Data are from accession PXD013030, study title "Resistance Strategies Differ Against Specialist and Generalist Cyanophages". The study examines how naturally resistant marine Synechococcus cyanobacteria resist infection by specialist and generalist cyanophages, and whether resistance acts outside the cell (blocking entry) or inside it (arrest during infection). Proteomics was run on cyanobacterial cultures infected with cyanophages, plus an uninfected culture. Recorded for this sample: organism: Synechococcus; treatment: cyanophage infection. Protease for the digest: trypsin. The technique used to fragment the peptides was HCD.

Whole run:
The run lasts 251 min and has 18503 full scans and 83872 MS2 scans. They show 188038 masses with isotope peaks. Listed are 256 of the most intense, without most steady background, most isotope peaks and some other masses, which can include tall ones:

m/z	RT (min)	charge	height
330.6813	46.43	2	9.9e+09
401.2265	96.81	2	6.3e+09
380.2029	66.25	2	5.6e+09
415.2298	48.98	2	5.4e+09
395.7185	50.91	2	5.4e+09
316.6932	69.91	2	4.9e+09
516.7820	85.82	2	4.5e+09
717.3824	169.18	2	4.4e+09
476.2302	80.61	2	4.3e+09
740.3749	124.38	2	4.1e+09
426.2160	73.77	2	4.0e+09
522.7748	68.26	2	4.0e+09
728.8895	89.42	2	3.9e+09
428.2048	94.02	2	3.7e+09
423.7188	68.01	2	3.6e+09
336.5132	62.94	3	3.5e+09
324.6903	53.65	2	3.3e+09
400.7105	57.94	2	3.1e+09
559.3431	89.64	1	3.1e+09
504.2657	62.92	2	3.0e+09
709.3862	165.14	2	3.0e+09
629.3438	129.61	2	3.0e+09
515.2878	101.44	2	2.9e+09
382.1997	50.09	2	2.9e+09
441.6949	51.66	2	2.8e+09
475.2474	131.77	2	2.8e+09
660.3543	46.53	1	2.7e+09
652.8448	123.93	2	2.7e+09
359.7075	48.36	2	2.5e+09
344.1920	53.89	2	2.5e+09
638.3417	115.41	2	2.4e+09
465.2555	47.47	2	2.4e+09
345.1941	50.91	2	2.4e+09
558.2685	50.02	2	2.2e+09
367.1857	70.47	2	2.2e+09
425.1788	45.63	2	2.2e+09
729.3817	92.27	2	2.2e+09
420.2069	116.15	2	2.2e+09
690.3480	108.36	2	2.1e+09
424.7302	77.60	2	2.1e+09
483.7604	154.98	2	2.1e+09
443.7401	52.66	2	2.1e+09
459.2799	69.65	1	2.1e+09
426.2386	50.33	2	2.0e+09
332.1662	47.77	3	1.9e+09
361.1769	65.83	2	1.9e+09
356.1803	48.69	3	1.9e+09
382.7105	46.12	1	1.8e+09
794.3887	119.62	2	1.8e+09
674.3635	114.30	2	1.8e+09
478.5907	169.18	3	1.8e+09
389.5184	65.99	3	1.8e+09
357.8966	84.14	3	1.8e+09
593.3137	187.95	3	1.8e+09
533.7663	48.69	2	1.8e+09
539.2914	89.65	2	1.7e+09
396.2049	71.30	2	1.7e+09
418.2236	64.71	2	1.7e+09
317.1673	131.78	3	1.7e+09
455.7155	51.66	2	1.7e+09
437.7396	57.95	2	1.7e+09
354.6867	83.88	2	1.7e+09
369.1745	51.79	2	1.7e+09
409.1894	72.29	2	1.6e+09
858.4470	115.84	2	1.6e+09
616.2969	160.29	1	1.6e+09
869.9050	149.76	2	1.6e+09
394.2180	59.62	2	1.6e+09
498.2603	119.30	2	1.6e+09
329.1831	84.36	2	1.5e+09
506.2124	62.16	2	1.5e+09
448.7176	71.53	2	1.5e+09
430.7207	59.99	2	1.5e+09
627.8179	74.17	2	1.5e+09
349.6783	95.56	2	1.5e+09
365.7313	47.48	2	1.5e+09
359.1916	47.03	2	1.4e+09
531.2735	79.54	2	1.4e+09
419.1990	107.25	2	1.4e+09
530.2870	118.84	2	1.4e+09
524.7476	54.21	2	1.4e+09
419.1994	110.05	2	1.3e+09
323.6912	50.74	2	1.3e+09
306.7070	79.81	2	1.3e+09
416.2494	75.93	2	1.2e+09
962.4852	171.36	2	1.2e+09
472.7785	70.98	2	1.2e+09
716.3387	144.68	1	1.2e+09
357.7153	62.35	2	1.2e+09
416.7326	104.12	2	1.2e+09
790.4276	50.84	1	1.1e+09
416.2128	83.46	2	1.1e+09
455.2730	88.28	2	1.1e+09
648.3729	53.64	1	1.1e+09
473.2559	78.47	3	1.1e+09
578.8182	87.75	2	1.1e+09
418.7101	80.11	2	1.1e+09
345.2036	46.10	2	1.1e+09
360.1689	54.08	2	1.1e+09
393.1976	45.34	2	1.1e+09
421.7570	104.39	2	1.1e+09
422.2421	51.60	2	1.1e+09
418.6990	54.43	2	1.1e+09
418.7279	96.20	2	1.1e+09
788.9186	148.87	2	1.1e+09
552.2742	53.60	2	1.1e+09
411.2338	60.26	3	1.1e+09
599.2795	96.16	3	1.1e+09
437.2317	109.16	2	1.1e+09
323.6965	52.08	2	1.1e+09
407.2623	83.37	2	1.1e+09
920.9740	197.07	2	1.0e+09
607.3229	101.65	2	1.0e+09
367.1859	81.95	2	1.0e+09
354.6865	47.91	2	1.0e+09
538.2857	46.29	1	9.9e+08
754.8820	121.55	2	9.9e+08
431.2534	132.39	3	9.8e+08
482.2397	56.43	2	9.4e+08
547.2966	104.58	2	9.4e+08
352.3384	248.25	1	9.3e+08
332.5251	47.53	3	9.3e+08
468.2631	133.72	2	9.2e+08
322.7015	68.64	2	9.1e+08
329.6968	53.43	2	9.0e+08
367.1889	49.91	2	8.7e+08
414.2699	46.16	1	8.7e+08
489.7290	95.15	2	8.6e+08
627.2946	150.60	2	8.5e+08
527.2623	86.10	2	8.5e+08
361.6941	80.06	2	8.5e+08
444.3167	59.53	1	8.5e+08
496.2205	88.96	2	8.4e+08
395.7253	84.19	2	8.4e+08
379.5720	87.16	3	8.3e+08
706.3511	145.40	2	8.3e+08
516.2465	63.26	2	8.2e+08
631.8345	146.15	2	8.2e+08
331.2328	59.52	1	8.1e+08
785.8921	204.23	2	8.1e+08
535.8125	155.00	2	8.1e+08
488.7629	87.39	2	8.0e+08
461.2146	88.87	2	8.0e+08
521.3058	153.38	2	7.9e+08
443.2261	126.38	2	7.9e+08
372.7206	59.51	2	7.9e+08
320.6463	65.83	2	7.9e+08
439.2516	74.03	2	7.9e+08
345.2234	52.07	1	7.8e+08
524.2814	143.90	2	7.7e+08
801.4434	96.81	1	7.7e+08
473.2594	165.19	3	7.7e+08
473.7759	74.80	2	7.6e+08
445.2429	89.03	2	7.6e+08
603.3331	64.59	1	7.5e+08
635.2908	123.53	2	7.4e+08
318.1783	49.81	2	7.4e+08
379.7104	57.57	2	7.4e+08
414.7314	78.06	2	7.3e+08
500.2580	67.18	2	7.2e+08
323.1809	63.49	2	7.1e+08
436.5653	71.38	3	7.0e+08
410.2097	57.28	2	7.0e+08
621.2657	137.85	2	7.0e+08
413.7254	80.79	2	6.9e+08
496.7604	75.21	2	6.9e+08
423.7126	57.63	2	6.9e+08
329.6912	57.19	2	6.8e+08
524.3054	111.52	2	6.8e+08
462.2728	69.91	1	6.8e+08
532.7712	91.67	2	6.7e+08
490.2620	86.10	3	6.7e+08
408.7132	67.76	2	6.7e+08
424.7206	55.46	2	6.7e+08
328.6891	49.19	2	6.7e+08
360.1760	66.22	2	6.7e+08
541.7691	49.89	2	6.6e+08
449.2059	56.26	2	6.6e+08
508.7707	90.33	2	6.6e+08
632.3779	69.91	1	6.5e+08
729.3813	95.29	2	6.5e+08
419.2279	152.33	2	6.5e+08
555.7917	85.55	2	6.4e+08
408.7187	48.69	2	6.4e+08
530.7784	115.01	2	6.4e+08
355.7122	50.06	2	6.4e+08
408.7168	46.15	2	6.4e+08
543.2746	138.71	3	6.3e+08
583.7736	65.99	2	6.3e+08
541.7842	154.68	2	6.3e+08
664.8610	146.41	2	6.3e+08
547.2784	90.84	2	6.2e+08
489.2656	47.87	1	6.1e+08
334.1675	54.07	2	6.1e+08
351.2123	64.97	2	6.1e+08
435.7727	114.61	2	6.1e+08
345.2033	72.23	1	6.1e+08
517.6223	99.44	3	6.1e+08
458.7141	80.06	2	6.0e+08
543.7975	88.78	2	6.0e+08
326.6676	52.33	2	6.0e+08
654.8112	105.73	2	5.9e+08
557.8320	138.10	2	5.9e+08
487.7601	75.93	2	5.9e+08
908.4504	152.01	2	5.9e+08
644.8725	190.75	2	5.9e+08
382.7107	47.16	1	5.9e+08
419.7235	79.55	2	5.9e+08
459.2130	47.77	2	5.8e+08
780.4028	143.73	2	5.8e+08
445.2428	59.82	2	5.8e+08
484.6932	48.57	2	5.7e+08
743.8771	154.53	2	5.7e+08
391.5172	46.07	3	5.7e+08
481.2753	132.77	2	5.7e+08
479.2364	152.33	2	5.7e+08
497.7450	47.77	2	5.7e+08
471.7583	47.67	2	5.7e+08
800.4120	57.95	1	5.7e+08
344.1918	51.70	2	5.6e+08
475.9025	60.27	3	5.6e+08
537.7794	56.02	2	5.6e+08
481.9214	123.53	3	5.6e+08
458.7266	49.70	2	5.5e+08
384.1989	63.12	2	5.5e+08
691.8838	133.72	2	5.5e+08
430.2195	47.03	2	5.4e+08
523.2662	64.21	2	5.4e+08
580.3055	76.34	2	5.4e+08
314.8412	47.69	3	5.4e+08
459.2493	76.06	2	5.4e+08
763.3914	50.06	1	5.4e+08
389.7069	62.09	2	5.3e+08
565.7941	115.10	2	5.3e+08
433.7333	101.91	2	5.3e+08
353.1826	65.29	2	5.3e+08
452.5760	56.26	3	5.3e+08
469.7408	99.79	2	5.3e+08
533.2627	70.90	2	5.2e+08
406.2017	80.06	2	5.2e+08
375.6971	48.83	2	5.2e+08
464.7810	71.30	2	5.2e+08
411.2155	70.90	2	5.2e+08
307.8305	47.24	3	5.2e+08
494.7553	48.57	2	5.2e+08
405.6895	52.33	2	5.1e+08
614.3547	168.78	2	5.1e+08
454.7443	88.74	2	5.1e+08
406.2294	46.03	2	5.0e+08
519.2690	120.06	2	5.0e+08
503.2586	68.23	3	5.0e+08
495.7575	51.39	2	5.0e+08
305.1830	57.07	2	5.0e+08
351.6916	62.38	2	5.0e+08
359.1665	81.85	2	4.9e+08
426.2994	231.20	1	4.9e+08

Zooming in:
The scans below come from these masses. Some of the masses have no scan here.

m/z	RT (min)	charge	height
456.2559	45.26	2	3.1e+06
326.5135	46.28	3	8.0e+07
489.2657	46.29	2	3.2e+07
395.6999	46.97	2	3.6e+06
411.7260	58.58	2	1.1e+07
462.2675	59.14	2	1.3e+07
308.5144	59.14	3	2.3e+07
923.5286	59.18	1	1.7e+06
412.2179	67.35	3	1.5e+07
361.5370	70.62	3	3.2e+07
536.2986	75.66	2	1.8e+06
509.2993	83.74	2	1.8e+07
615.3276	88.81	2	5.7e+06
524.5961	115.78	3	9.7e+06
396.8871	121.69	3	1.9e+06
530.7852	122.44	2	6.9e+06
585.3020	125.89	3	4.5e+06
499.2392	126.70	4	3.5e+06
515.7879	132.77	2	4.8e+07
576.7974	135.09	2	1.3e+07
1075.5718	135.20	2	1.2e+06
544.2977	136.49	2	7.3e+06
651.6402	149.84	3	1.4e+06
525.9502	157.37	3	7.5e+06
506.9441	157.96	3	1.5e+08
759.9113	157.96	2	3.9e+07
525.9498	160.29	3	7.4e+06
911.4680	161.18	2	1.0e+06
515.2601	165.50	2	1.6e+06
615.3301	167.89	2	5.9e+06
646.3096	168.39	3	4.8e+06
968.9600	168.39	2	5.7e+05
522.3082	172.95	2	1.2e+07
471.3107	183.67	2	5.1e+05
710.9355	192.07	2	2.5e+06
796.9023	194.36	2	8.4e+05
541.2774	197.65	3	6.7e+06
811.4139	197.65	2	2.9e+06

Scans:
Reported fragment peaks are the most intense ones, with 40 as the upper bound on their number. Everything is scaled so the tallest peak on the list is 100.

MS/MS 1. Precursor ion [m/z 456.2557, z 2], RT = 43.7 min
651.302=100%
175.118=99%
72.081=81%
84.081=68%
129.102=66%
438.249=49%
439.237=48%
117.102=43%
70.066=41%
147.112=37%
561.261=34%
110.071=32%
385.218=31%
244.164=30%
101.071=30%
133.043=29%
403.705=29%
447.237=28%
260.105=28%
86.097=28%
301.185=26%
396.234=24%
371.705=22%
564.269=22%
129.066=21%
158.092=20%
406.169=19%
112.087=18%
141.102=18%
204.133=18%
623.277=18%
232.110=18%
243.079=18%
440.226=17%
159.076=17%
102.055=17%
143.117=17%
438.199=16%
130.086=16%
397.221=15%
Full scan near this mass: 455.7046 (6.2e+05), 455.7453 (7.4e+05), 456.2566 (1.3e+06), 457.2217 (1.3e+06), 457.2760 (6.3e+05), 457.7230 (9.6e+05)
Peak labels: -
Top candidate: unassigned

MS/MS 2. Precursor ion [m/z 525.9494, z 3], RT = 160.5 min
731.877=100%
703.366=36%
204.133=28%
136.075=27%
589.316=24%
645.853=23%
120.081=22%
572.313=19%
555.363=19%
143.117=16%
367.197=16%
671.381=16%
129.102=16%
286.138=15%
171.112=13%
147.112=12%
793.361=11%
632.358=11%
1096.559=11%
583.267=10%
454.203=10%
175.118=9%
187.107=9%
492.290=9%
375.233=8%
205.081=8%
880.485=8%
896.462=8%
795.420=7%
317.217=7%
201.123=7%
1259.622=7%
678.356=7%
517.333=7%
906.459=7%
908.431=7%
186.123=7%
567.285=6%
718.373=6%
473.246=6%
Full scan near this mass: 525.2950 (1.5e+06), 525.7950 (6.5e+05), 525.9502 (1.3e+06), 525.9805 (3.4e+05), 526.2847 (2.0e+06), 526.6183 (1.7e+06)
Peak labels: 204.13 is y2 | 136.08 is imm(Y) | 129.10 is y1-H2O | 147.11 is y1 | 632.36 is y6 | 454.20 is b4 | 187.11 is y2-NH3 | 896.46 is y8 | 795.42 is y7 | 317.22 is y3 | 1259.62 is b11 | 517.33 is y5 | 186.12 is y2-H2O | 567.29 is b5
Top candidate: (+57.02)-TSAHLLTYDSILGK
Conf.: weak
Alternative assignments: TSAH(+57.02)LLTYDSILGK (very weak)
The site of the modification is ambiguous.

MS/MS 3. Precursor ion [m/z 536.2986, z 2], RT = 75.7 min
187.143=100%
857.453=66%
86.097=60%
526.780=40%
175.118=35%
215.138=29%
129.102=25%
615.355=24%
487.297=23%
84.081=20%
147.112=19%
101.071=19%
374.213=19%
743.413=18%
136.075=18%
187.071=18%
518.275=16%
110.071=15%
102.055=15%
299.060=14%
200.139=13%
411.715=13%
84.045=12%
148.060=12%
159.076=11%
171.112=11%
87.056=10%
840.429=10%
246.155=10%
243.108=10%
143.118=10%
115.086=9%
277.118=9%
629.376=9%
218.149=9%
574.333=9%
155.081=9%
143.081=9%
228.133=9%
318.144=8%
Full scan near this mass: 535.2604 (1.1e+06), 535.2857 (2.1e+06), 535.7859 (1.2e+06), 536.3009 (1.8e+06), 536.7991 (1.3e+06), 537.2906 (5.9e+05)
Peak labels: 187.14 is a2 | 857.45 is y7 | 86.10 is imm(L/I) | 175.12 is y1 | 215.14 is b2 | 615.36 is y5 | 487.30 is y4 | 101.07 is imm(Q) | 374.21 is y3 | 743.41 is y6 | 200.14 is internal LN-CO | 84.05 is imm(Q-NH3) | 87.06 is imm(N) | 840.43 is y7-NH3 | 246.16 is y2 | 243.11 is internal NQ | 228.13 is internal LN
Top candidate: TLNQQIQAR
Conf.: very strong

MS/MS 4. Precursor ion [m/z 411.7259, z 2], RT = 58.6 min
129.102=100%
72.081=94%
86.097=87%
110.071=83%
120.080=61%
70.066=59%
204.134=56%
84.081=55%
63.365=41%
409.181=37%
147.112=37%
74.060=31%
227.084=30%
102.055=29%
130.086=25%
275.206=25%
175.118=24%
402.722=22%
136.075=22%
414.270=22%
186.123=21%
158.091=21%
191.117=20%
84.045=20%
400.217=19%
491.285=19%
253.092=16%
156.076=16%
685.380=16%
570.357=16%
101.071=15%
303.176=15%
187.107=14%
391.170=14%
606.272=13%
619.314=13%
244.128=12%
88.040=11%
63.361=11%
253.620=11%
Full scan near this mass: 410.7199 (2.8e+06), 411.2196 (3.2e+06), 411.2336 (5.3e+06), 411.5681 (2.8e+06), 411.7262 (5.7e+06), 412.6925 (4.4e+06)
Peak labels: 129.10 is y1-H2O | 72.08 is imm(V) | 86.10 is imm(L/I) | 110.07 is imm(H) | 70.07 is imm(P) | 204.13 is y2 | 84.08 is imm(K-NH3) | 409.18 is b4 | 147.11 is y1 | 130.09 is y1-NH3 | 402.72 is parent-H2O^2 | 414.27 is y4 | 186.12 is y2-H2O | 253.09 is b2 | 685.38 is y7 | 570.36 is y6 | 187.11 is y2-NH3 | 391.17 is b4-H2O | 619.31 is b6 | 253.62 is b5^2
Top candidate: HN(+0.98)GVPIGK
Conf.: very strong

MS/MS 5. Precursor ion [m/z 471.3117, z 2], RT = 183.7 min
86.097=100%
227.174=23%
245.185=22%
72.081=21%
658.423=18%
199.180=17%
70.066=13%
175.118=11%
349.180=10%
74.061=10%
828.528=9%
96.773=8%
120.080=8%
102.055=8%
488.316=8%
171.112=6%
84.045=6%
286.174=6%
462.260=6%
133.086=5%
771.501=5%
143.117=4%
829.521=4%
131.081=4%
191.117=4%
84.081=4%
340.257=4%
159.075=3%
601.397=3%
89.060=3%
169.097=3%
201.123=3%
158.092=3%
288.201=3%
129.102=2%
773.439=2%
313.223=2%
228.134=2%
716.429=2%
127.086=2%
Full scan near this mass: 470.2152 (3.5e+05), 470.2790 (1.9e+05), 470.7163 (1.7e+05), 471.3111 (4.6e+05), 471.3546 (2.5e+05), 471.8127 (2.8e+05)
Peak labels: 86.10 is imm(L/I) | 227.17 is internal LI | 658.42 is y6 | 199.18 is internal LI-CO | 175.12 is y1 | 828.53 is y8 | 488.32 is y4 | 171.11 is b2 | 771.50 is y7 | 143.12 is a2 | 601.40 is y5 | 201.12 is internal LS | 158.09 is y1-NH3 | 288.20 is y2 | 228.13 is internal GLG
Top candidate: LGLGLSLIR
Conf.: very strong

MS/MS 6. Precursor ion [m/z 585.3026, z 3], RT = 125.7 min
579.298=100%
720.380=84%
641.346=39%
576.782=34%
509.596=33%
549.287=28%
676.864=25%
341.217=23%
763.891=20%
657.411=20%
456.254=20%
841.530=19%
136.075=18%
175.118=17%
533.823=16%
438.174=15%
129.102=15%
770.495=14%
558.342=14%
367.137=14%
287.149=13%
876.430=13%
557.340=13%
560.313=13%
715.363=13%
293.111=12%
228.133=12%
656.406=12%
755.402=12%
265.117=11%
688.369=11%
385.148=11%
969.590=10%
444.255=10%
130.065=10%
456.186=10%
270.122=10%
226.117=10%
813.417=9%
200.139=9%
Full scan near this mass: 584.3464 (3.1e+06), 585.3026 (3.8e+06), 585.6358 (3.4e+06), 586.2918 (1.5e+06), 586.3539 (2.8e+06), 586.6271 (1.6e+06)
Peak labels: 579.30 is parent-H2O^3 | 720.38 is y14^2 | 641.35 is y12^2 | 549.29 is y10^2 | 676.86 is y13^2 | 456.25 is y8^2 | 175.12 is y1 | 287.15 is a2 | 755.40 is y7 | 385.15 is b3-NH3 | 456.19 is b4-NH3 | 813.42 is y15^2
Top candidate: QWSAIAADRPPEAVSR
Conf.: very strong

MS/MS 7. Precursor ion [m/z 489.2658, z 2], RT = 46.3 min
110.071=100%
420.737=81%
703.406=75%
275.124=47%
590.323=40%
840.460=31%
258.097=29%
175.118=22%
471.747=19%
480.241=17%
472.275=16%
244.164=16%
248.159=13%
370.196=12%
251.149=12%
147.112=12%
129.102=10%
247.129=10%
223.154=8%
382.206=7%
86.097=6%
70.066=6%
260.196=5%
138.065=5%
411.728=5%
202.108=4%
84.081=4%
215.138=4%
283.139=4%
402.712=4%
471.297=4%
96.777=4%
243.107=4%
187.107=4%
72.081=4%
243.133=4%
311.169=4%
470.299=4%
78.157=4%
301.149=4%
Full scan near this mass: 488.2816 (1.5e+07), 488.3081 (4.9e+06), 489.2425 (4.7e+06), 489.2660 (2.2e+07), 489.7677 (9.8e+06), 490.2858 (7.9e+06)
Peak labels: 110.07 is imm(H) | 420.74 is y7^2 | 703.41 is y6 | 275.12 is b2 | 590.32 is y5 | 840.46 is y7 | 175.12 is y1 | 370.20 is b3-H2O | 251.15 is internal HL | 247.13 is a2 | 223.15 is internal HL-CO | 86.10 is imm(L/I) | 411.73 is y7-H2O^2 | 72.08 is imm(V)
Top candidate: HHLSQTVR
Conf.: very strong

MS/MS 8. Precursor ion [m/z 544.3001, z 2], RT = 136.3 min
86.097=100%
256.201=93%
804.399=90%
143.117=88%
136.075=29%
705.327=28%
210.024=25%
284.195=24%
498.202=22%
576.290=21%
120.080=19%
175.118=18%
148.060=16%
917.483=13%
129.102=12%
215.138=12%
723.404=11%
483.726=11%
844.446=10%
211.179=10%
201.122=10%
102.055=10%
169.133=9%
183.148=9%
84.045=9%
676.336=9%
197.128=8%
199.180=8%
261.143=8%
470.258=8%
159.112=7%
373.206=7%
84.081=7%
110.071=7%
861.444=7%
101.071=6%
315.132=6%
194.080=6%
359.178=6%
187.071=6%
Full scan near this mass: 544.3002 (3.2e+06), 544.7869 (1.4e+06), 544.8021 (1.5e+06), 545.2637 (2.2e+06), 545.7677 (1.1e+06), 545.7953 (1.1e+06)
Peak labels: 86.10 is imm(L/I) | 256.20 is a2 | 804.40 is y7 | 143.12 is a1 | 705.33 is y6 | 284.20 is b2 | 576.29 is y5 | 175.12 is y1 | 917.48 is y8 | 102.06 is imm(E) | 84.05 is imm(E-H2O) | 187.07 is internal EG
Top candidate: (+57.02)-LIVEGVNMR
Conf.: moderate

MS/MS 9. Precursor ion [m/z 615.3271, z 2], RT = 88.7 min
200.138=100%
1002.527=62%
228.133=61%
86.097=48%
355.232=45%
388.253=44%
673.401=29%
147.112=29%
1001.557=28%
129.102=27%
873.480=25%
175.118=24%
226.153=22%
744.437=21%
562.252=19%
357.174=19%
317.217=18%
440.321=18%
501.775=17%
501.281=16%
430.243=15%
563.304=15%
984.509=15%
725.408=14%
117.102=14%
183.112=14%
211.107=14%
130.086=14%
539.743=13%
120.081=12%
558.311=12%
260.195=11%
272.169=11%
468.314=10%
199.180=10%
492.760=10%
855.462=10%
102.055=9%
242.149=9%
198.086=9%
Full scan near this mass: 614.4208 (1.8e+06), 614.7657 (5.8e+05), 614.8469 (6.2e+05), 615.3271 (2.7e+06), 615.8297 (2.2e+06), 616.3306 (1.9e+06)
Peak labels: 200.14 is a2 | 1002.53 is y8 | 228.13 is b2 | 86.10 is imm(L/I) | 388.25 is y3 | 673.40 is y5 | 147.11 is y1 | 129.10 is y1-H2O | 873.48 is y7 | 744.44 is y6 | 357.17 is b3 | 984.51 is y8-H2O | 211.11 is b2-NH3 | 130.09 is y1-NH3 | 260.20 is y2 | 492.76 is y8-H2O^2 | 855.46 is y7-H2O | 102.06 is imm(E) | 242.15 is internal QL
Top candidate: INEEAERQLK
Conf.: moderate

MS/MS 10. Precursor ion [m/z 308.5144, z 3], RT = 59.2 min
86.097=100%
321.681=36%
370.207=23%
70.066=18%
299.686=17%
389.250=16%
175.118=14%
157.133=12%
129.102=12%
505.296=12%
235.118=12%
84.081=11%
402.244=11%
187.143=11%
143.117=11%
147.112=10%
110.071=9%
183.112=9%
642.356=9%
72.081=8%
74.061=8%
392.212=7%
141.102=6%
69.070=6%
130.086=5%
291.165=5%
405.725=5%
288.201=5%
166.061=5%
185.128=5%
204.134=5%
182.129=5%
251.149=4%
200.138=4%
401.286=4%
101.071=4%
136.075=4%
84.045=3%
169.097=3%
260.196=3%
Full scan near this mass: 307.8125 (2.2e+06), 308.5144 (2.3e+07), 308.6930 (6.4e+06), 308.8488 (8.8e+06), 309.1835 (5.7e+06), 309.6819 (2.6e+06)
Peak labels: 86.10 is imm(L/I) | 321.68 is y6^2 | 370.21 is y7^2 | 70.07 is imm(P) | 157.13 is a2 | 129.10 is y1-H2O | 505.30 is y5 | 235.12 is internal PH | 84.08 is imm(K-NH3) | 147.11 is y1 | 110.07 is imm(H) | 642.36 is y6 | 74.06 is y1^2 | 392.21 is y4 | 141.10 is internal AP-CO | 130.09 is y1-NH3 | 291.17 is y3 | 405.73 is y8^2 | 185.13 is b2 | 204.13 is y2 | 251.15 is internal HL | 169.10 is internal AP
Top candidate: IAPHLTSGK
Conf.: very strong

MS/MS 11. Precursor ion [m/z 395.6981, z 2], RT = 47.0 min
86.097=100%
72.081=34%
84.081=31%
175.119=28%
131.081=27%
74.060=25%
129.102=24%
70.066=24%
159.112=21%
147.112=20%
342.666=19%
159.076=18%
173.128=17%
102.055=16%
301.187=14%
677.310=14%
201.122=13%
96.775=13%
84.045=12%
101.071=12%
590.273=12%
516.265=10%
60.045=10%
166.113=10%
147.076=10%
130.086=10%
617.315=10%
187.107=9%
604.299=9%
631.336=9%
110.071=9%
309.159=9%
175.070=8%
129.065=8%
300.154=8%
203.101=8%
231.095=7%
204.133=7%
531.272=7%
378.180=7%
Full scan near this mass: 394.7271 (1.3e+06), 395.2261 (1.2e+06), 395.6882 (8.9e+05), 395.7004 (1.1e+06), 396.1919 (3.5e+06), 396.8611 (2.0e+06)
Peak labels: 86.10 is imm(L/I) | 84.08 is imm(K-NH3) | 129.10 is y1-H2O | 70.07 is imm(P) | 147.11 is y1 | 173.13 is a2 | 301.19 is y3 | 677.31 is y7 | 201.12 is b2 | 590.27 is y6 | 60.05 is imm(S) | 130.09 is y1-NH3 | 187.11 is y2-NH3 | 204.13 is y2
Top candidate: LSSDSPGK
Conf.: very strong

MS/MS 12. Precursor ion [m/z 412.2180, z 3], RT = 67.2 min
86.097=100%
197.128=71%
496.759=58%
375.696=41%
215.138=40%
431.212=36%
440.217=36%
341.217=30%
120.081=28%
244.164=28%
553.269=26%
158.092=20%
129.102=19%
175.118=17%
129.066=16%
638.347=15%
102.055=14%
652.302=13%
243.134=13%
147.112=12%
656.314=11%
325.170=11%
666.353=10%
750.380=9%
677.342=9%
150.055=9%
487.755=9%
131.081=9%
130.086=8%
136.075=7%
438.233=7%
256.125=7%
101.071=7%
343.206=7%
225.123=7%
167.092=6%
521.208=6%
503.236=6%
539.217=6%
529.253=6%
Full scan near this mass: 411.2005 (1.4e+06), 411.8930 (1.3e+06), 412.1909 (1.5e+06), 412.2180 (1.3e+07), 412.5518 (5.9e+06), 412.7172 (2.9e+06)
Peak labels: 86.10 is imm(L/I) | 496.76 is y8^2 | 375.70 is y6^2 | 215.14 is a2 | 431.21 is y7-H2O^2 | 440.22 is y7^2 | 341.22 is y3 | 244.16 is y2 | 129.10 is y1-H2O | 102.06 is a1 | 243.13 is b2 | 147.11 is y1 | 325.17 is y5^2 | 750.38 is y6 | 487.76 is y8-H2O^2 | 130.09 is y1-NH3 | 438.23 is y4-NH3 | 225.12 is b2-H2O | 503.24 is internal H(+57.02)NPP | 539.22 is internal ETH(+57.02)N
Top candidate: EILETH(+57.02)NPPK
Conf.: moderate

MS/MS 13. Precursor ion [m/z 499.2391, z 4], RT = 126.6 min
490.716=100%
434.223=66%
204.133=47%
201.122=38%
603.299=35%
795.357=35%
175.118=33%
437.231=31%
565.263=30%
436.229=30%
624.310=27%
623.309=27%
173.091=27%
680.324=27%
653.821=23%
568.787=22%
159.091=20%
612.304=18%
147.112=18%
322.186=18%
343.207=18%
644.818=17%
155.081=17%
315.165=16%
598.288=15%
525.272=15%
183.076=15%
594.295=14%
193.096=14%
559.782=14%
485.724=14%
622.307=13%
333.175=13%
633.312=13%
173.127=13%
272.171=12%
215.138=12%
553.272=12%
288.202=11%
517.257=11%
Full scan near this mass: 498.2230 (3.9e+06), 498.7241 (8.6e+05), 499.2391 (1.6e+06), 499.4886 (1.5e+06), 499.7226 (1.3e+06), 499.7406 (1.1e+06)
Peak labels: 434.22 is y4 | 204.13 is y2 | 565.26 is y5 | 173.09 is b2 | 147.11 is y1 | 155.08 is b2-H2O | 315.17 is y3-H2O | 485.72 is b8^2 | 333.18 is y3
Top candidate: ATH(+57.02)DIFMPALSSTMTEGK
Conf.: very weak
Alternative assignments: (+57.02)-ATHDIFMPALSSTMTEGK (very weak); ATHDIFM(+57.02)PALSSTMTEGK (very weak)
The site of the modification is ambiguous.

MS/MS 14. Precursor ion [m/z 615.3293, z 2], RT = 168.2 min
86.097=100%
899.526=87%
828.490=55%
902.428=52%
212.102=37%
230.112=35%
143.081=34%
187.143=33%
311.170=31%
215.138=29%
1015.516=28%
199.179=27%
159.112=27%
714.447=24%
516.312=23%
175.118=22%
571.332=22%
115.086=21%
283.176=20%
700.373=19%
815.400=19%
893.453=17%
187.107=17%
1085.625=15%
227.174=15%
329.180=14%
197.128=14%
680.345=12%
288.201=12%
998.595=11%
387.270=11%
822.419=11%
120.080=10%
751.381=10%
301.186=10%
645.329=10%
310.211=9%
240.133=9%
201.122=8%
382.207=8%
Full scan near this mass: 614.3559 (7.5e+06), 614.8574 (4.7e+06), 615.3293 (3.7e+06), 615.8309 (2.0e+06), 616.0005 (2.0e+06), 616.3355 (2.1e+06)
Peak labels: 86.10 is imm(L/I) | 902.43 is y7 | 187.14 is a2 | 215.14 is b2 | 1015.52 is y8 | 175.12 is y1 | 571.33 is y4 | 700.37 is y5 | 815.40 is y6 | 197.13 is b2-H2O | 310.21 is b3-H2O
Top candidate: LTISDEPIWR
Conf.: very strong
Further peaks fit a co-eluting peptide: AASVANVVEVLR, 2+, precursor 614.36. Ions: 143.08 is b2 | 230.11 is b3 | 288.20 is y2 | 329.18 is b4 | 387.27 is y3 | 516.31 is y4 | 714.45 is y6 | 828.49 is y7 | 899.53 is y8 | 998.60 is y9 | 1085.63 is y10

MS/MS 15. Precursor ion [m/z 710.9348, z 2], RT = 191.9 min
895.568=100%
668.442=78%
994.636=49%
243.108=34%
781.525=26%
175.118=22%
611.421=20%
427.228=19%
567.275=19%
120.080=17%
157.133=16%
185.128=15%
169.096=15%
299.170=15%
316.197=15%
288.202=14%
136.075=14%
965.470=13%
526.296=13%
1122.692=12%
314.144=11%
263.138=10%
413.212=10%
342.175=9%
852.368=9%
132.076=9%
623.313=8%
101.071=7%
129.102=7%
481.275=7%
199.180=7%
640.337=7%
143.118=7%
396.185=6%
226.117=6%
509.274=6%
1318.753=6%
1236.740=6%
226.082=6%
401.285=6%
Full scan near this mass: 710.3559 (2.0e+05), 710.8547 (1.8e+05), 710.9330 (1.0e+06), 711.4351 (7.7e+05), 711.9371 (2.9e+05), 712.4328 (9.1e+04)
Peak labels: 895.57 is y8 | 668.44 is y6 | 994.64 is y9 | 243.11 is internal NQ | 781.53 is y7 | 175.12 is y1 | 611.42 is y5 | 427.23 is b4 | 157.13 is a2 | 185.13 is b2 | 299.17 is b3 | 288.20 is y2 | 526.30 is b5 | 1122.69 is y10 | 314.14 is internal ANQ | 413.21 is internal ANQV | 342.18 is internal NQV | 623.31 is b6-NH3 | 101.07 is imm(Q) | 640.34 is b6 | 509.27 is b5-NH3 | 1236.74 is y11 | 401.29 is y3
Top candidate: IANQVNLGPLLLR
Conf.: very strong

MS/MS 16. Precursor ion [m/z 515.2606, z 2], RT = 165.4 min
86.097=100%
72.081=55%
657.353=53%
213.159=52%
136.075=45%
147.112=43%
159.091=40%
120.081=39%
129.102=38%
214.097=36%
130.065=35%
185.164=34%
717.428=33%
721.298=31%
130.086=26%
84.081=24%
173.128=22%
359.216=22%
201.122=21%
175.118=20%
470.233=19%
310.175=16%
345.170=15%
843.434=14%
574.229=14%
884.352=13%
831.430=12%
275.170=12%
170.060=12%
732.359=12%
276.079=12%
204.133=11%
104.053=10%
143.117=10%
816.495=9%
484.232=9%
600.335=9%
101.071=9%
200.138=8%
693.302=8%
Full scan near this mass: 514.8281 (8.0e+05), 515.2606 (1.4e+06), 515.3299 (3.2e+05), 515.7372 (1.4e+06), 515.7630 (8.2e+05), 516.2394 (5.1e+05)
Peak labels: 86.10 is imm(L/I) | 657.35 is y7 | 147.11 is y1 | 159.09 is imm(W) | 129.10 is y1-H2O | 130.09 is y1-NH3 | 84.08 is imm(K-NH3) | 345.17 is a2 | 843.43 is y8 | 275.17 is y3 | 204.13 is y2 | 600.34 is y6
Top candidate: WWGPDLAGK
Conf.: very strong

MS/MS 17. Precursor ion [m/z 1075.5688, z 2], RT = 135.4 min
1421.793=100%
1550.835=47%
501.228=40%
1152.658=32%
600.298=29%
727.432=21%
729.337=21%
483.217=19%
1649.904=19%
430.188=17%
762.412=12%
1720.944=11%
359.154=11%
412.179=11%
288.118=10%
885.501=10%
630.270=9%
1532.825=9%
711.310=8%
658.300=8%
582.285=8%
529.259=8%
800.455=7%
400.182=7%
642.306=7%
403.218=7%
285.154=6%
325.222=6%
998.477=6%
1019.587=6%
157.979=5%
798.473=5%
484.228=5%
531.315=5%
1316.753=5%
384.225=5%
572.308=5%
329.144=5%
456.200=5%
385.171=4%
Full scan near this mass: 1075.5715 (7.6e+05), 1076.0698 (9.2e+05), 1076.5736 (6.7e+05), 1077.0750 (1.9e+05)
Peak labels: 1421.79 is y15 | 1550.84 is y16 | 501.23 is b6 | 1152.66 is y12 | 600.30 is b7 | 727.43 is y7 | 729.34 is b8 | 483.22 is b6-H2O | 1649.90 is y17 | 430.19 is b5 | 1720.94 is y18 | 359.15 is b4 | 412.18 is b5-H2O | 288.12 is b3 | 885.50 is y9 | 1532.83 is y16-H2O | 582.29 is b7-H2O | 403.22 is y4 | 285.15 is internal AAAA | 325.22 is internal PVK | 998.48 is b11 | 798.47 is y8 | 531.32 is y5 | 329.14 is internal DAAA
Top candidate: TDAAAAVEPTAPAVSAPVKPTVS
Conf.: very strong

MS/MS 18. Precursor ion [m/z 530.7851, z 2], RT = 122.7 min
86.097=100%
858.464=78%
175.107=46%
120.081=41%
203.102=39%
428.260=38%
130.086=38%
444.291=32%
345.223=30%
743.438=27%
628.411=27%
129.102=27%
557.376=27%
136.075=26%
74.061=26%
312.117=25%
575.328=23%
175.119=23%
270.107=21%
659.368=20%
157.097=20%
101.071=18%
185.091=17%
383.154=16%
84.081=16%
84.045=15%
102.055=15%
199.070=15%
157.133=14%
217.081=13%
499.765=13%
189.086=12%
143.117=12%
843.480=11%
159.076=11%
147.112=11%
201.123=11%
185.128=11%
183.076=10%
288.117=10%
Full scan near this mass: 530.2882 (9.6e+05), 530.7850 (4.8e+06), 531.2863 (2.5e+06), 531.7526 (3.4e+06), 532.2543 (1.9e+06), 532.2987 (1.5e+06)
Peak labels: 86.10 is imm(L/I) | 858.46 is y8 | 175.11 is a2 | 203.10 is b2 | 444.29 is y4 | 345.22 is y3 | 743.44 is y7 | 628.41 is y6 | 129.10 is internal VG-CO | 557.38 is y5 | 74.06 is a1 | 175.12 is y1 | 157.10 is internal VG | 185.09 is b2-H2O | 199.07 is internal TD-H2O | 157.13 is internal AL-CO | 217.08 is internal TD | 189.09 is internal TD-CO | 185.13 is internal AL
Top candidate: TTDDALVGLR
Conf.: very strong

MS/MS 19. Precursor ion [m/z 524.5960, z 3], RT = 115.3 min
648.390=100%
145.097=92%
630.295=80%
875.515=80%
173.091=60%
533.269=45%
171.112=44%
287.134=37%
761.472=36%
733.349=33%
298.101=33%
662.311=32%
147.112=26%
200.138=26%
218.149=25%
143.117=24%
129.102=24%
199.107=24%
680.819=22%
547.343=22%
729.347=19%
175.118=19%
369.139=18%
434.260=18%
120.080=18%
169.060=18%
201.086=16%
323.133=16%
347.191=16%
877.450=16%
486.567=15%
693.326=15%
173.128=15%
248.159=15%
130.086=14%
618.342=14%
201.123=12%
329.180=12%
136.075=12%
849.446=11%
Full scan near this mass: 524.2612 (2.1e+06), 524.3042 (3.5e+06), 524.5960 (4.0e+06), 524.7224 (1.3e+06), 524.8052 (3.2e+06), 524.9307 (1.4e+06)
Peak labels: 630.30 is y11^2 | 147.11 is y1 | 129.10 is y1-H2O | 680.82 is y12^2 | 729.35 is y13^2 | 347.19 is y3 | 486.57 is y13^3 | 130.09 is y1-NH3 | 618.34 is y6 | 329.18 is y3-H2O | 136.08 is imm(Y)
Top candidate: IPTPDEYHSIAAEK at M+1
Conf.: strong
Alternative assignments: IPTPDEYHSIAEAK at M+1 (very weak)
The order of two neighbouring residues is in doubt.

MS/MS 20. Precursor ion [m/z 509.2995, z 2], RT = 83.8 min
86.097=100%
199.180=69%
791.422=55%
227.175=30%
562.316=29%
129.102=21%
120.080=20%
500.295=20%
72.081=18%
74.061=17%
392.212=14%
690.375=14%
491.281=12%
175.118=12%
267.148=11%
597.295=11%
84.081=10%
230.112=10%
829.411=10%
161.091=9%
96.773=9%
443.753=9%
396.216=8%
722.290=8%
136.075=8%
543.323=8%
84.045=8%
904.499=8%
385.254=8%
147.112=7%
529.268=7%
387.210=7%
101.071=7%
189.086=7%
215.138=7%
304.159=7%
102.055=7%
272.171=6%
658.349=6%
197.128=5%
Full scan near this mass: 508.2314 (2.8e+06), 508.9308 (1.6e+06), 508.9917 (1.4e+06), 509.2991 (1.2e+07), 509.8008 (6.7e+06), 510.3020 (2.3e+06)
Peak labels: 86.10 is imm(L/I) | 199.18 is a2 | 791.42 is y8 | 227.18 is b2 | 562.32 is y6 | 129.10 is y1-H2O | 500.30 is parent-H2O^2 | 72.08 is imm(V) | 74.06 is imm(T) | 392.21 is y4 | 690.38 is y7 | 491.28 is y5 | 84.08 is imm(K-NH3) | 230.11 is internal TQ | 161.09 is internal ST-CO | 443.75 is y9-H2O^2 | 396.22 is y8^2 | 84.05 is imm(Q-NH3) | 904.50 is y9 | 147.11 is y1 | 387.21 is y8-H2O^2 | 101.07 is imm(Q) | 189.09 is internal ST | 215.14 is internal LT | 197.13 is internal LT-H2O
Top candidate: LLTQAVSTGK
Conf.: very strong

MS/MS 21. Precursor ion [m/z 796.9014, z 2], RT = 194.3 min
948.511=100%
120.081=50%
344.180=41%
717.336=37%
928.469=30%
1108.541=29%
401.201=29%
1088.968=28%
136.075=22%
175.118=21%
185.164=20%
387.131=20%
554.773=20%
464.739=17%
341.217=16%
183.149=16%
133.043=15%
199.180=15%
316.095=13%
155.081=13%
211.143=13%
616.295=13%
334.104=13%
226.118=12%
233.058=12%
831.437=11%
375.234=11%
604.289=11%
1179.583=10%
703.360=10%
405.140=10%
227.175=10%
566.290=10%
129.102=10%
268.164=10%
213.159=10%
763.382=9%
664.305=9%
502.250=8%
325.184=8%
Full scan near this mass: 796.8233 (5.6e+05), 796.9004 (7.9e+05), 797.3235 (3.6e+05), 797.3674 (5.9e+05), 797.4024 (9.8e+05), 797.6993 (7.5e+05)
Peak labels: 344.18 is y3 | 717.34 is y8 | 401.20 is y4 | 136.08 is imm(Y) | 341.22 is b3 | 133.04 is imm(C(cam)) | 199.18 is a2 | 616.30 is y7 | 227.18 is b2 | 268.16 is internal GPL | 664.31 is b5 | 502.25 is y5
Top candidate: LINYC(+57.02)LVTGGTGPLD
Conf.: very strong

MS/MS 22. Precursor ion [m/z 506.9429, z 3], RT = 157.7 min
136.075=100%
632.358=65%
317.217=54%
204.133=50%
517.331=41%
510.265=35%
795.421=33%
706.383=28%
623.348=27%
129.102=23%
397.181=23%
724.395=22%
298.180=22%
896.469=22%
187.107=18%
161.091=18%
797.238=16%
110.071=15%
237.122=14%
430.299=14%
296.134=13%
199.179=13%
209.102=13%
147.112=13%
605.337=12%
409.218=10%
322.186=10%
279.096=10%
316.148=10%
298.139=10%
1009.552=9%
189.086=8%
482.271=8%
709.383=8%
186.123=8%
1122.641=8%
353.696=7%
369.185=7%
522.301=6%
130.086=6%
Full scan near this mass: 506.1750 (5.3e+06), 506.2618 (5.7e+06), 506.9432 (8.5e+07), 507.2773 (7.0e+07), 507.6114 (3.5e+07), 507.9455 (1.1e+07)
Peak labels: 136.08 is imm(Y) | 632.36 is y6 | 317.22 is y3 | 204.13 is y2 | 517.33 is y5 | 510.27 is b5 | 795.42 is y7 | 706.38 is b7-H2O | 623.35 is b6 | 129.10 is y1-H2O | 397.18 is b4 | 724.40 is b7 | 896.47 is y8 | 187.11 is y2-NH3 | 161.09 is a2 | 110.07 is imm(H) | 430.30 is y4 | 296.13 is internal SAH | 209.10 is internal AH | 147.11 is y1 | 605.34 is b6-H2O | 409.22 is internal SAHL | 322.19 is internal AHL | 279.10 is internal YD | 316.15 is internal DSI | 298.14 is internal DSI-H2O | 1009.55 is y9 | 189.09 is b2 | 482.27 is a5 | 709.38 is y13^2 | 186.12 is y2-H2O | 1122.64 is y10 | 353.70 is b7-H2O^2 | 369.19 is a4 | 130.09 is y1-NH3
Top candidate: TSAHLLTYDSILGK
Conf.: very strong

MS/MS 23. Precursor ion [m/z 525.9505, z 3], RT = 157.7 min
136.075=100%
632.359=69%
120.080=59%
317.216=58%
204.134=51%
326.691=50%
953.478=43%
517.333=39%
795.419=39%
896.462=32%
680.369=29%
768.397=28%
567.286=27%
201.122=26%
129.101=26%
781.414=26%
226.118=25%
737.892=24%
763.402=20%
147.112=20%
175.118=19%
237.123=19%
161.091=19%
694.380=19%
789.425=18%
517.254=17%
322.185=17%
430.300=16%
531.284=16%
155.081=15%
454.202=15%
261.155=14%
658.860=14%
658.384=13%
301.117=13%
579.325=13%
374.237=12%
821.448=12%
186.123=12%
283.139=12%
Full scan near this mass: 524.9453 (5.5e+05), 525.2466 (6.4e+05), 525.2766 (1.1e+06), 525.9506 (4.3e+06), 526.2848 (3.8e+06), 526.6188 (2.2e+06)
Relative to scan 22, this peptide measures about 57.02 Da heavier. Recurring here: scan 22's y1, y2, y3, y4, y5, y6, y7 and y8. Moved by the same mass, divided by the ion's charge: scan 22's b4 to 454.20, b5 to 567.29, b6 to 680.37, b7 to 781.41, y13^2 to 737.89.
Peak labels: 136.08 is imm(Y) | 632.36 is y6 | 317.22 is y3 | 204.13 is y2 | 517.33 is y5 | 795.42 is y7 | 896.46 is y8 | 680.37 is b6 | 567.29 is b5 | 201.12 is internal SI | 129.10 is y1-H2O | 781.41 is b7 | 737.89 is y13^2 | 763.40 is b7-H2O | 147.11 is y1 | 161.09 is a2 | 694.38 is y12^2 | 430.30 is y4 | 454.20 is b4 | 658.86 is y11^2 | 186.12 is y2-H2O
Top candidate: TSAH(+57.02)LLTYDSILGK
Conf.: strong

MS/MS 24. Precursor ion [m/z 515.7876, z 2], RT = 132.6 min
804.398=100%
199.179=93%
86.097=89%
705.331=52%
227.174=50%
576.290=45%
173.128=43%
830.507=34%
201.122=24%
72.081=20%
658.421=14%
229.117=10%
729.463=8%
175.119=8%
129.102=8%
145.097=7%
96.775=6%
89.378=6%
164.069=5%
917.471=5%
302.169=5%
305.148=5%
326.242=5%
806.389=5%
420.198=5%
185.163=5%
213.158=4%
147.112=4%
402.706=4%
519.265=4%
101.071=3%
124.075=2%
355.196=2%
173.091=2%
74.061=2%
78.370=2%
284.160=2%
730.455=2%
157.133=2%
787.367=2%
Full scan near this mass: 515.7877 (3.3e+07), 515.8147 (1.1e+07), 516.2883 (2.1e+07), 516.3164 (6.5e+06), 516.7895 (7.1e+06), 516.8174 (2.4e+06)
Peak labels: 804.40 is y7 | 199.18 is a2 | 86.10 is imm(L/I) | 705.33 is y6 | 227.17 is b2 | 576.29 is y5 | 201.12 is internal VE-CO | 72.08 is imm(V) | 229.12 is internal VE | 175.12 is y1 | 917.47 is y8 | 326.24 is b3 | 420.20 is y3 | 185.16 is internal IV-CO | 213.16 is internal IV | 402.71 is y7^2 | 519.27 is y4 | 787.37 is y7-NH3
Top candidate: LIVEGVNMR
Conf.: very strong

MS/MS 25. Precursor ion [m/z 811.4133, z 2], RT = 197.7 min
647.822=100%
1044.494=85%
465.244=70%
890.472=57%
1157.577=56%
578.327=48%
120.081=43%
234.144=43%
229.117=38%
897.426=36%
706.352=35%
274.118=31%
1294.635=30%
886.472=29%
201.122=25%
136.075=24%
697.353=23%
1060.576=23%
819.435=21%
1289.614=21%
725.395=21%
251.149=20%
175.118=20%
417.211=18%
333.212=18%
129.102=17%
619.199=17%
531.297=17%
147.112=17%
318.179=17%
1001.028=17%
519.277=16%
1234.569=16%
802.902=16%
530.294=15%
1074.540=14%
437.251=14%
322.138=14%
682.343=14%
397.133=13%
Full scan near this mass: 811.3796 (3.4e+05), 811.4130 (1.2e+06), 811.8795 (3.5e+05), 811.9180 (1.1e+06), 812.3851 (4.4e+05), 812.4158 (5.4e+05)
Peak labels: 647.82 is y11^2 | 1044.49 is y9 | 465.24 is b4 | 1157.58 is y10 | 578.33 is b5 | 120.08 is imm(F) | 234.14 is y2 | 229.12 is b2 | 897.43 is y8 | 1294.64 is y11 | 201.12 is a2 | 136.08 is imm(Y) | 697.35 is y12^2 | 1289.61 is b11 | 725.40 is b6 | 251.15 is internal HL | 333.21 is y3 | 129.10 is y1-H2O | 147.11 is y1 | 519.28 is y5 | 802.90 is parent-NH3^2 | 437.25 is a4 | 682.34 is y6
Top candidate: DLVHLFSQYGEVSK
Conf.: very strong

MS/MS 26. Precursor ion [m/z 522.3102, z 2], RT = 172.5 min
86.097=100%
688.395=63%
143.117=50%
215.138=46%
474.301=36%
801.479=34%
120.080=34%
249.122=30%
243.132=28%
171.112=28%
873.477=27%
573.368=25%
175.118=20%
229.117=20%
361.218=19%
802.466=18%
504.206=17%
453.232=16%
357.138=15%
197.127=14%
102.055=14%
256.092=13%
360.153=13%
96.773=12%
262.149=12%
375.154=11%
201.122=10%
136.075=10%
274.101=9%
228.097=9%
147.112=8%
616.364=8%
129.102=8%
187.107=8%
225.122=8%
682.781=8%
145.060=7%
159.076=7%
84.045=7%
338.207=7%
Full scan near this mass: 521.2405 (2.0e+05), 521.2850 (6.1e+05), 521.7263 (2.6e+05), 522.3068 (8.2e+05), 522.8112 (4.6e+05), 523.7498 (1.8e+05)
Peak labels: 86.10 is imm(L/I) | 688.40 is y6 | 215.14 is a2 | 474.30 is y4 | 801.48 is y7 | 243.13 is b2 | 573.37 is y5 | 175.12 is y1 | 229.12 is internal ID | 361.22 is y3 | 453.23 is b4-H2O | 102.06 is a1 | 262.15 is y2 | 201.12 is internal ID-CO | 187.11 is internal VS | 225.12 is b2-H2O | 84.05 is imm(E-H2O) | 338.21 is b3-H2O
Top candidate: ELIDVLVSR
Conf.: very strong

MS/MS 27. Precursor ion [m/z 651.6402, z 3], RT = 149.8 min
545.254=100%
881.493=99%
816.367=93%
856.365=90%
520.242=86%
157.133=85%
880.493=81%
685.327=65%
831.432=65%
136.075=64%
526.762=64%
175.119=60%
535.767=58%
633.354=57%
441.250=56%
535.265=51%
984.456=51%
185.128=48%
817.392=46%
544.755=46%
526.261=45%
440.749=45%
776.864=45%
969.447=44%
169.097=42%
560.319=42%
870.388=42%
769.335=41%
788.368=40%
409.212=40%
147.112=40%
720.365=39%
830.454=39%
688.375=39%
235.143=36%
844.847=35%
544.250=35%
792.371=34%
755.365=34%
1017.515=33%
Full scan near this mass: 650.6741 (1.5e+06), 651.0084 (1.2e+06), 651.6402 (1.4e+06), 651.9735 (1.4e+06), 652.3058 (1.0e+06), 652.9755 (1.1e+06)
Peak labels: 816.37 is b7 | 856.37 is y8 | 685.33 is b6 | 984.46 is b9 | 969.45 is y9 | 769.34 is y7 | 788.37 is a7 | 147.11 is y1 | 792.37 is y8-CH4SO
Top candidate: ATHDIFMPALSSTM(+15.99)TEGK
Conf.: strong

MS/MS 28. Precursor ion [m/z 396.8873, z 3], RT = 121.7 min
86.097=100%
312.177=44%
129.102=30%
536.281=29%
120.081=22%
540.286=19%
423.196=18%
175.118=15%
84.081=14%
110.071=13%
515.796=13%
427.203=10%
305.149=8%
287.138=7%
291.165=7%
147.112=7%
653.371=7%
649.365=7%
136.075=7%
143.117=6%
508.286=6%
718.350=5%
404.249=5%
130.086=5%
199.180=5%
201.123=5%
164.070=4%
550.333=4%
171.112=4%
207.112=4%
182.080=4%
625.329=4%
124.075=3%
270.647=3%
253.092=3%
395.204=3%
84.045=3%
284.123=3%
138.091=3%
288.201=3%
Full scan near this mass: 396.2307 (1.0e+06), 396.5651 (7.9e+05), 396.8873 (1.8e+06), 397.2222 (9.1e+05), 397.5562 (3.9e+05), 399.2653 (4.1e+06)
Peak labels: 86.10 is imm(L/I) | 312.18 is y2 | 536.28 is b5 | 540.29 is y4 | 423.20 is b4 | 175.12 is y1 | 110.07 is imm(H) | 427.20 is y3 | 653.37 is y5 | 649.37 is b6 | 143.12 is internal GI-CO | 508.29 is a5 | 171.11 is internal GI | 270.65 is y4^2 | 253.09 is b2 | 395.20 is a4
Top candidate: HN(+0.98)GILILDHR
Conf.: very strong

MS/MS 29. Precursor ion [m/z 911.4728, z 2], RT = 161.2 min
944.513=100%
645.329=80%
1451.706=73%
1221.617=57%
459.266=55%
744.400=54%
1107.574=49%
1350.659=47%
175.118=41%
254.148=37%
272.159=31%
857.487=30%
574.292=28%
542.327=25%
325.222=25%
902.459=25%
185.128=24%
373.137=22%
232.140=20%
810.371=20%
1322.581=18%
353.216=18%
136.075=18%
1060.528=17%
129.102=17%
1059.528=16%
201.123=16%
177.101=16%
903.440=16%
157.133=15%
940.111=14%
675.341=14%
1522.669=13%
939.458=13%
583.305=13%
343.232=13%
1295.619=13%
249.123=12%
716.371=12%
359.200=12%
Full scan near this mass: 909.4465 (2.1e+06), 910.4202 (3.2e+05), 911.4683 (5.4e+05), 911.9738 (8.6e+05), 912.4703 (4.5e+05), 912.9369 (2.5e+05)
Peak labels: 944.51 is y10 | 645.33 is y7 | 1451.71 is y14 | 1221.62 is y12 | 459.27 is y5 | 744.40 is y8 | 1107.57 is y11 | 1350.66 is y13 | 175.12 is y1 | 254.15 is b3-H2O | 272.16 is b3 | 857.49 is y9 | 574.29 is y6 | 902.46 is parent-H2O^2 | 232.14 is y2 | 353.22 is b4-H2O | 136.08 is imm(Y) | 1060.53 is b10-H2O | 201.12 is internal TV | 583.31 is b6-H2O
Top candidate: LGTVTENYSLVADGGIGR
Conf.: very strong

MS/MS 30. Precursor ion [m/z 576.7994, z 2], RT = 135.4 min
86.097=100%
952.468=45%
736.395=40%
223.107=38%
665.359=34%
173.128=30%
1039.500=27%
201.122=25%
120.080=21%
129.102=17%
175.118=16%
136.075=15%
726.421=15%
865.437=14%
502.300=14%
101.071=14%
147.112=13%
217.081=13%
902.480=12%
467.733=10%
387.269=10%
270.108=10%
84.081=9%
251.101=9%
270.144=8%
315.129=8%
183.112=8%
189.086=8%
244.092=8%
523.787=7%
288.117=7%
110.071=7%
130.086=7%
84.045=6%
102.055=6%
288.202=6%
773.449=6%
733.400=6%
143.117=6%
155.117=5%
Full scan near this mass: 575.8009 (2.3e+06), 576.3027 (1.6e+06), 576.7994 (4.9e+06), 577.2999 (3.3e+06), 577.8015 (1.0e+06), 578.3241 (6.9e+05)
Peak labels: 86.10 is imm(L/I) | 952.47 is y8 | 736.40 is y6 | 665.36 is y5 | 173.13 is a2 | 1039.50 is y9 | 201.12 is b2 | 175.12 is y1 | 136.08 is imm(Y) | 865.44 is y7 | 502.30 is y4 | 217.08 is internal SE | 467.73 is y8-H2O^2 | 387.27 is y3 | 270.11 is internal SEA-H2O | 270.14 is b3-H2O | 183.11 is b2-H2O | 189.09 is internal SE-CO | 288.12 is internal SEA | 84.05 is imm(E-H2O) | 102.06 is imm(E) | 288.20 is y2
Top candidate: LSSEAYDVLR
Conf.: very strong

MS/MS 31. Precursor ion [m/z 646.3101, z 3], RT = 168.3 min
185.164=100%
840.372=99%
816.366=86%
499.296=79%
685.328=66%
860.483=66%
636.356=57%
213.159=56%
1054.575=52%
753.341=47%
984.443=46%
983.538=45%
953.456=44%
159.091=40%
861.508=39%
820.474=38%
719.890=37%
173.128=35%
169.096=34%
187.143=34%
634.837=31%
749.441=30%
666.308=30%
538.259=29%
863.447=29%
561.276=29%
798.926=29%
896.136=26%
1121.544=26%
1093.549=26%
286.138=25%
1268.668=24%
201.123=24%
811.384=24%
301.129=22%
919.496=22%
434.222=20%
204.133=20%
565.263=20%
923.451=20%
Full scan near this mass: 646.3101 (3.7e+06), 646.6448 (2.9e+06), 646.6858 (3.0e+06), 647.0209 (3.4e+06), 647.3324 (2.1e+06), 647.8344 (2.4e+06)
Against scan 27, this peptide measures about 15.99 Da lighter. The peaks in common include scan 27's b6 and b7. Moved by the same mass: that scan's y7 to 753.34, y8 to 840.37, y9 to 953.46.
Peak labels: 840.37 is y8 | 816.37 is b7 | 685.33 is b6 | 753.34 is y7 | 953.46 is y9 | 666.31 is y6 | 538.26 is b5 | 561.28 is y11^2 | 1121.54 is y11 | 434.22 is y4 | 204.13 is y2 | 565.26 is y5
Top candidate: ATHDIFMPALSSTMTEGK
Conf.: very strong

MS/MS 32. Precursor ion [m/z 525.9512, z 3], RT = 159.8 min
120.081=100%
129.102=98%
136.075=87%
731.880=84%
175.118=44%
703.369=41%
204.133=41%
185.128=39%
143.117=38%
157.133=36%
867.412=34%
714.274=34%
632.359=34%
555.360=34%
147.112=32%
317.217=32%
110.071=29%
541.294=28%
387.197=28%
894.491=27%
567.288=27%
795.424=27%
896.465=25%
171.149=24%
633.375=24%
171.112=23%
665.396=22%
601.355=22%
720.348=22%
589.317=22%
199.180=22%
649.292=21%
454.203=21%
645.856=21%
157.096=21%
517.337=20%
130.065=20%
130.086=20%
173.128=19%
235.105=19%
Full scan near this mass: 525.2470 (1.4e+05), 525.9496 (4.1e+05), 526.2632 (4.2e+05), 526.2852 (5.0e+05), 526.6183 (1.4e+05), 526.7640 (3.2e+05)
Same precursor as scan 23, but 2 min later. A modification may sit on another residue here, which would move the fragments between the two sites. The peaks in common include that scan's b5, y1, y2, y3, y5, y6, y7 and y8.
Peak labels: 129.10 is y1-H2O | 136.08 is imm(Y) | 204.13 is y2 | 632.36 is y6 | 147.11 is y1 | 317.22 is y3 | 110.07 is imm(H) | 567.29 is b5 | 795.42 is y7 | 896.47 is y8 | 454.20 is b4 | 517.34 is y5 | 130.09 is y1-NH3
Top candidate: (+57.02)-TSAHLLTYDSILGK
Conf.: weak
Alternative assignments: TSAH(+57.02)LLTYDSILGK (very weak)
The site of the modification is ambiguous.

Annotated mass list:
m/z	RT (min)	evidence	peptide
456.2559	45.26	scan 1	no label
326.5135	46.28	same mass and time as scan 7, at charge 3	HHLSQTVR
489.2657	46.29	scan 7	HHLSQTVR
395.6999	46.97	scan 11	LSSDSPGK
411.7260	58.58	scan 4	HN(+0.98)GVPIGK
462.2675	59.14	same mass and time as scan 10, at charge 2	IAPHLTSGK
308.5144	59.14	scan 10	IAPHLTSGK
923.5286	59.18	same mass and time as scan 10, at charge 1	IAPHLTSGK
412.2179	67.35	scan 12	EILETH(+57.02)NPPK (uncertain)
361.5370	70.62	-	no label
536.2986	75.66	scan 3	TLNQQIQAR
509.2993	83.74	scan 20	LLTQAVSTGK
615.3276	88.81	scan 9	INEEAERQLK (uncertain)
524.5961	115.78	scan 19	IPTPDEYHSIAAEK at M+1
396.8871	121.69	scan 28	HN(+0.98)GILILDHR
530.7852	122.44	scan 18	TTDDALVGLR
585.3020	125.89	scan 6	QWSAIAADRPPEAVSR
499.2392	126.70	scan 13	ATH(+57.02)DIFMPALSSTMTEGK (only a guess)
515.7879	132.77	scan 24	LIVEGVNMR
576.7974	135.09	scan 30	LSSEAYDVLR
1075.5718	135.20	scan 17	TDAAAAVEPTAPAVSAPVKPTVS
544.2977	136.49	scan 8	(+57.02)-LIVEGVNMR (uncertain)
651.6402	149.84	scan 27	ATHDIFMPALSSTM(+15.99)TEGK
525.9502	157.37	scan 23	TSAH(+57.02)LLTYDSILGK
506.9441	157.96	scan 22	TSAHLLTYDSILGK
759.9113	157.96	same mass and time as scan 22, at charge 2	TSAHLLTYDSILGK
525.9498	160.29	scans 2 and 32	(+57.02)-TSAHLLTYDSILGK (uncertain)
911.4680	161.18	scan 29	LGTVTENYSLVADGGIGR
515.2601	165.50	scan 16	WWGPDLAGK
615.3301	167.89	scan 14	LTISDEPIWR
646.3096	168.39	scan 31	ATHDIFMPALSSTMTEGK
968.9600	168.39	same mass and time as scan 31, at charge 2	ATHDIFMPALSSTMTEGK
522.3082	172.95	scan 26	ELIDVLVSR
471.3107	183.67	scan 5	LGLGLSLIR
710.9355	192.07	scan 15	IANQVNLGPLLLR
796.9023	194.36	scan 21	LINYC(+57.02)LVTGGTGPLD
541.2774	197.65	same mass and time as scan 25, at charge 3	DLVHLFSQYGEVSK
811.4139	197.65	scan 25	DLVHLFSQYGEVSK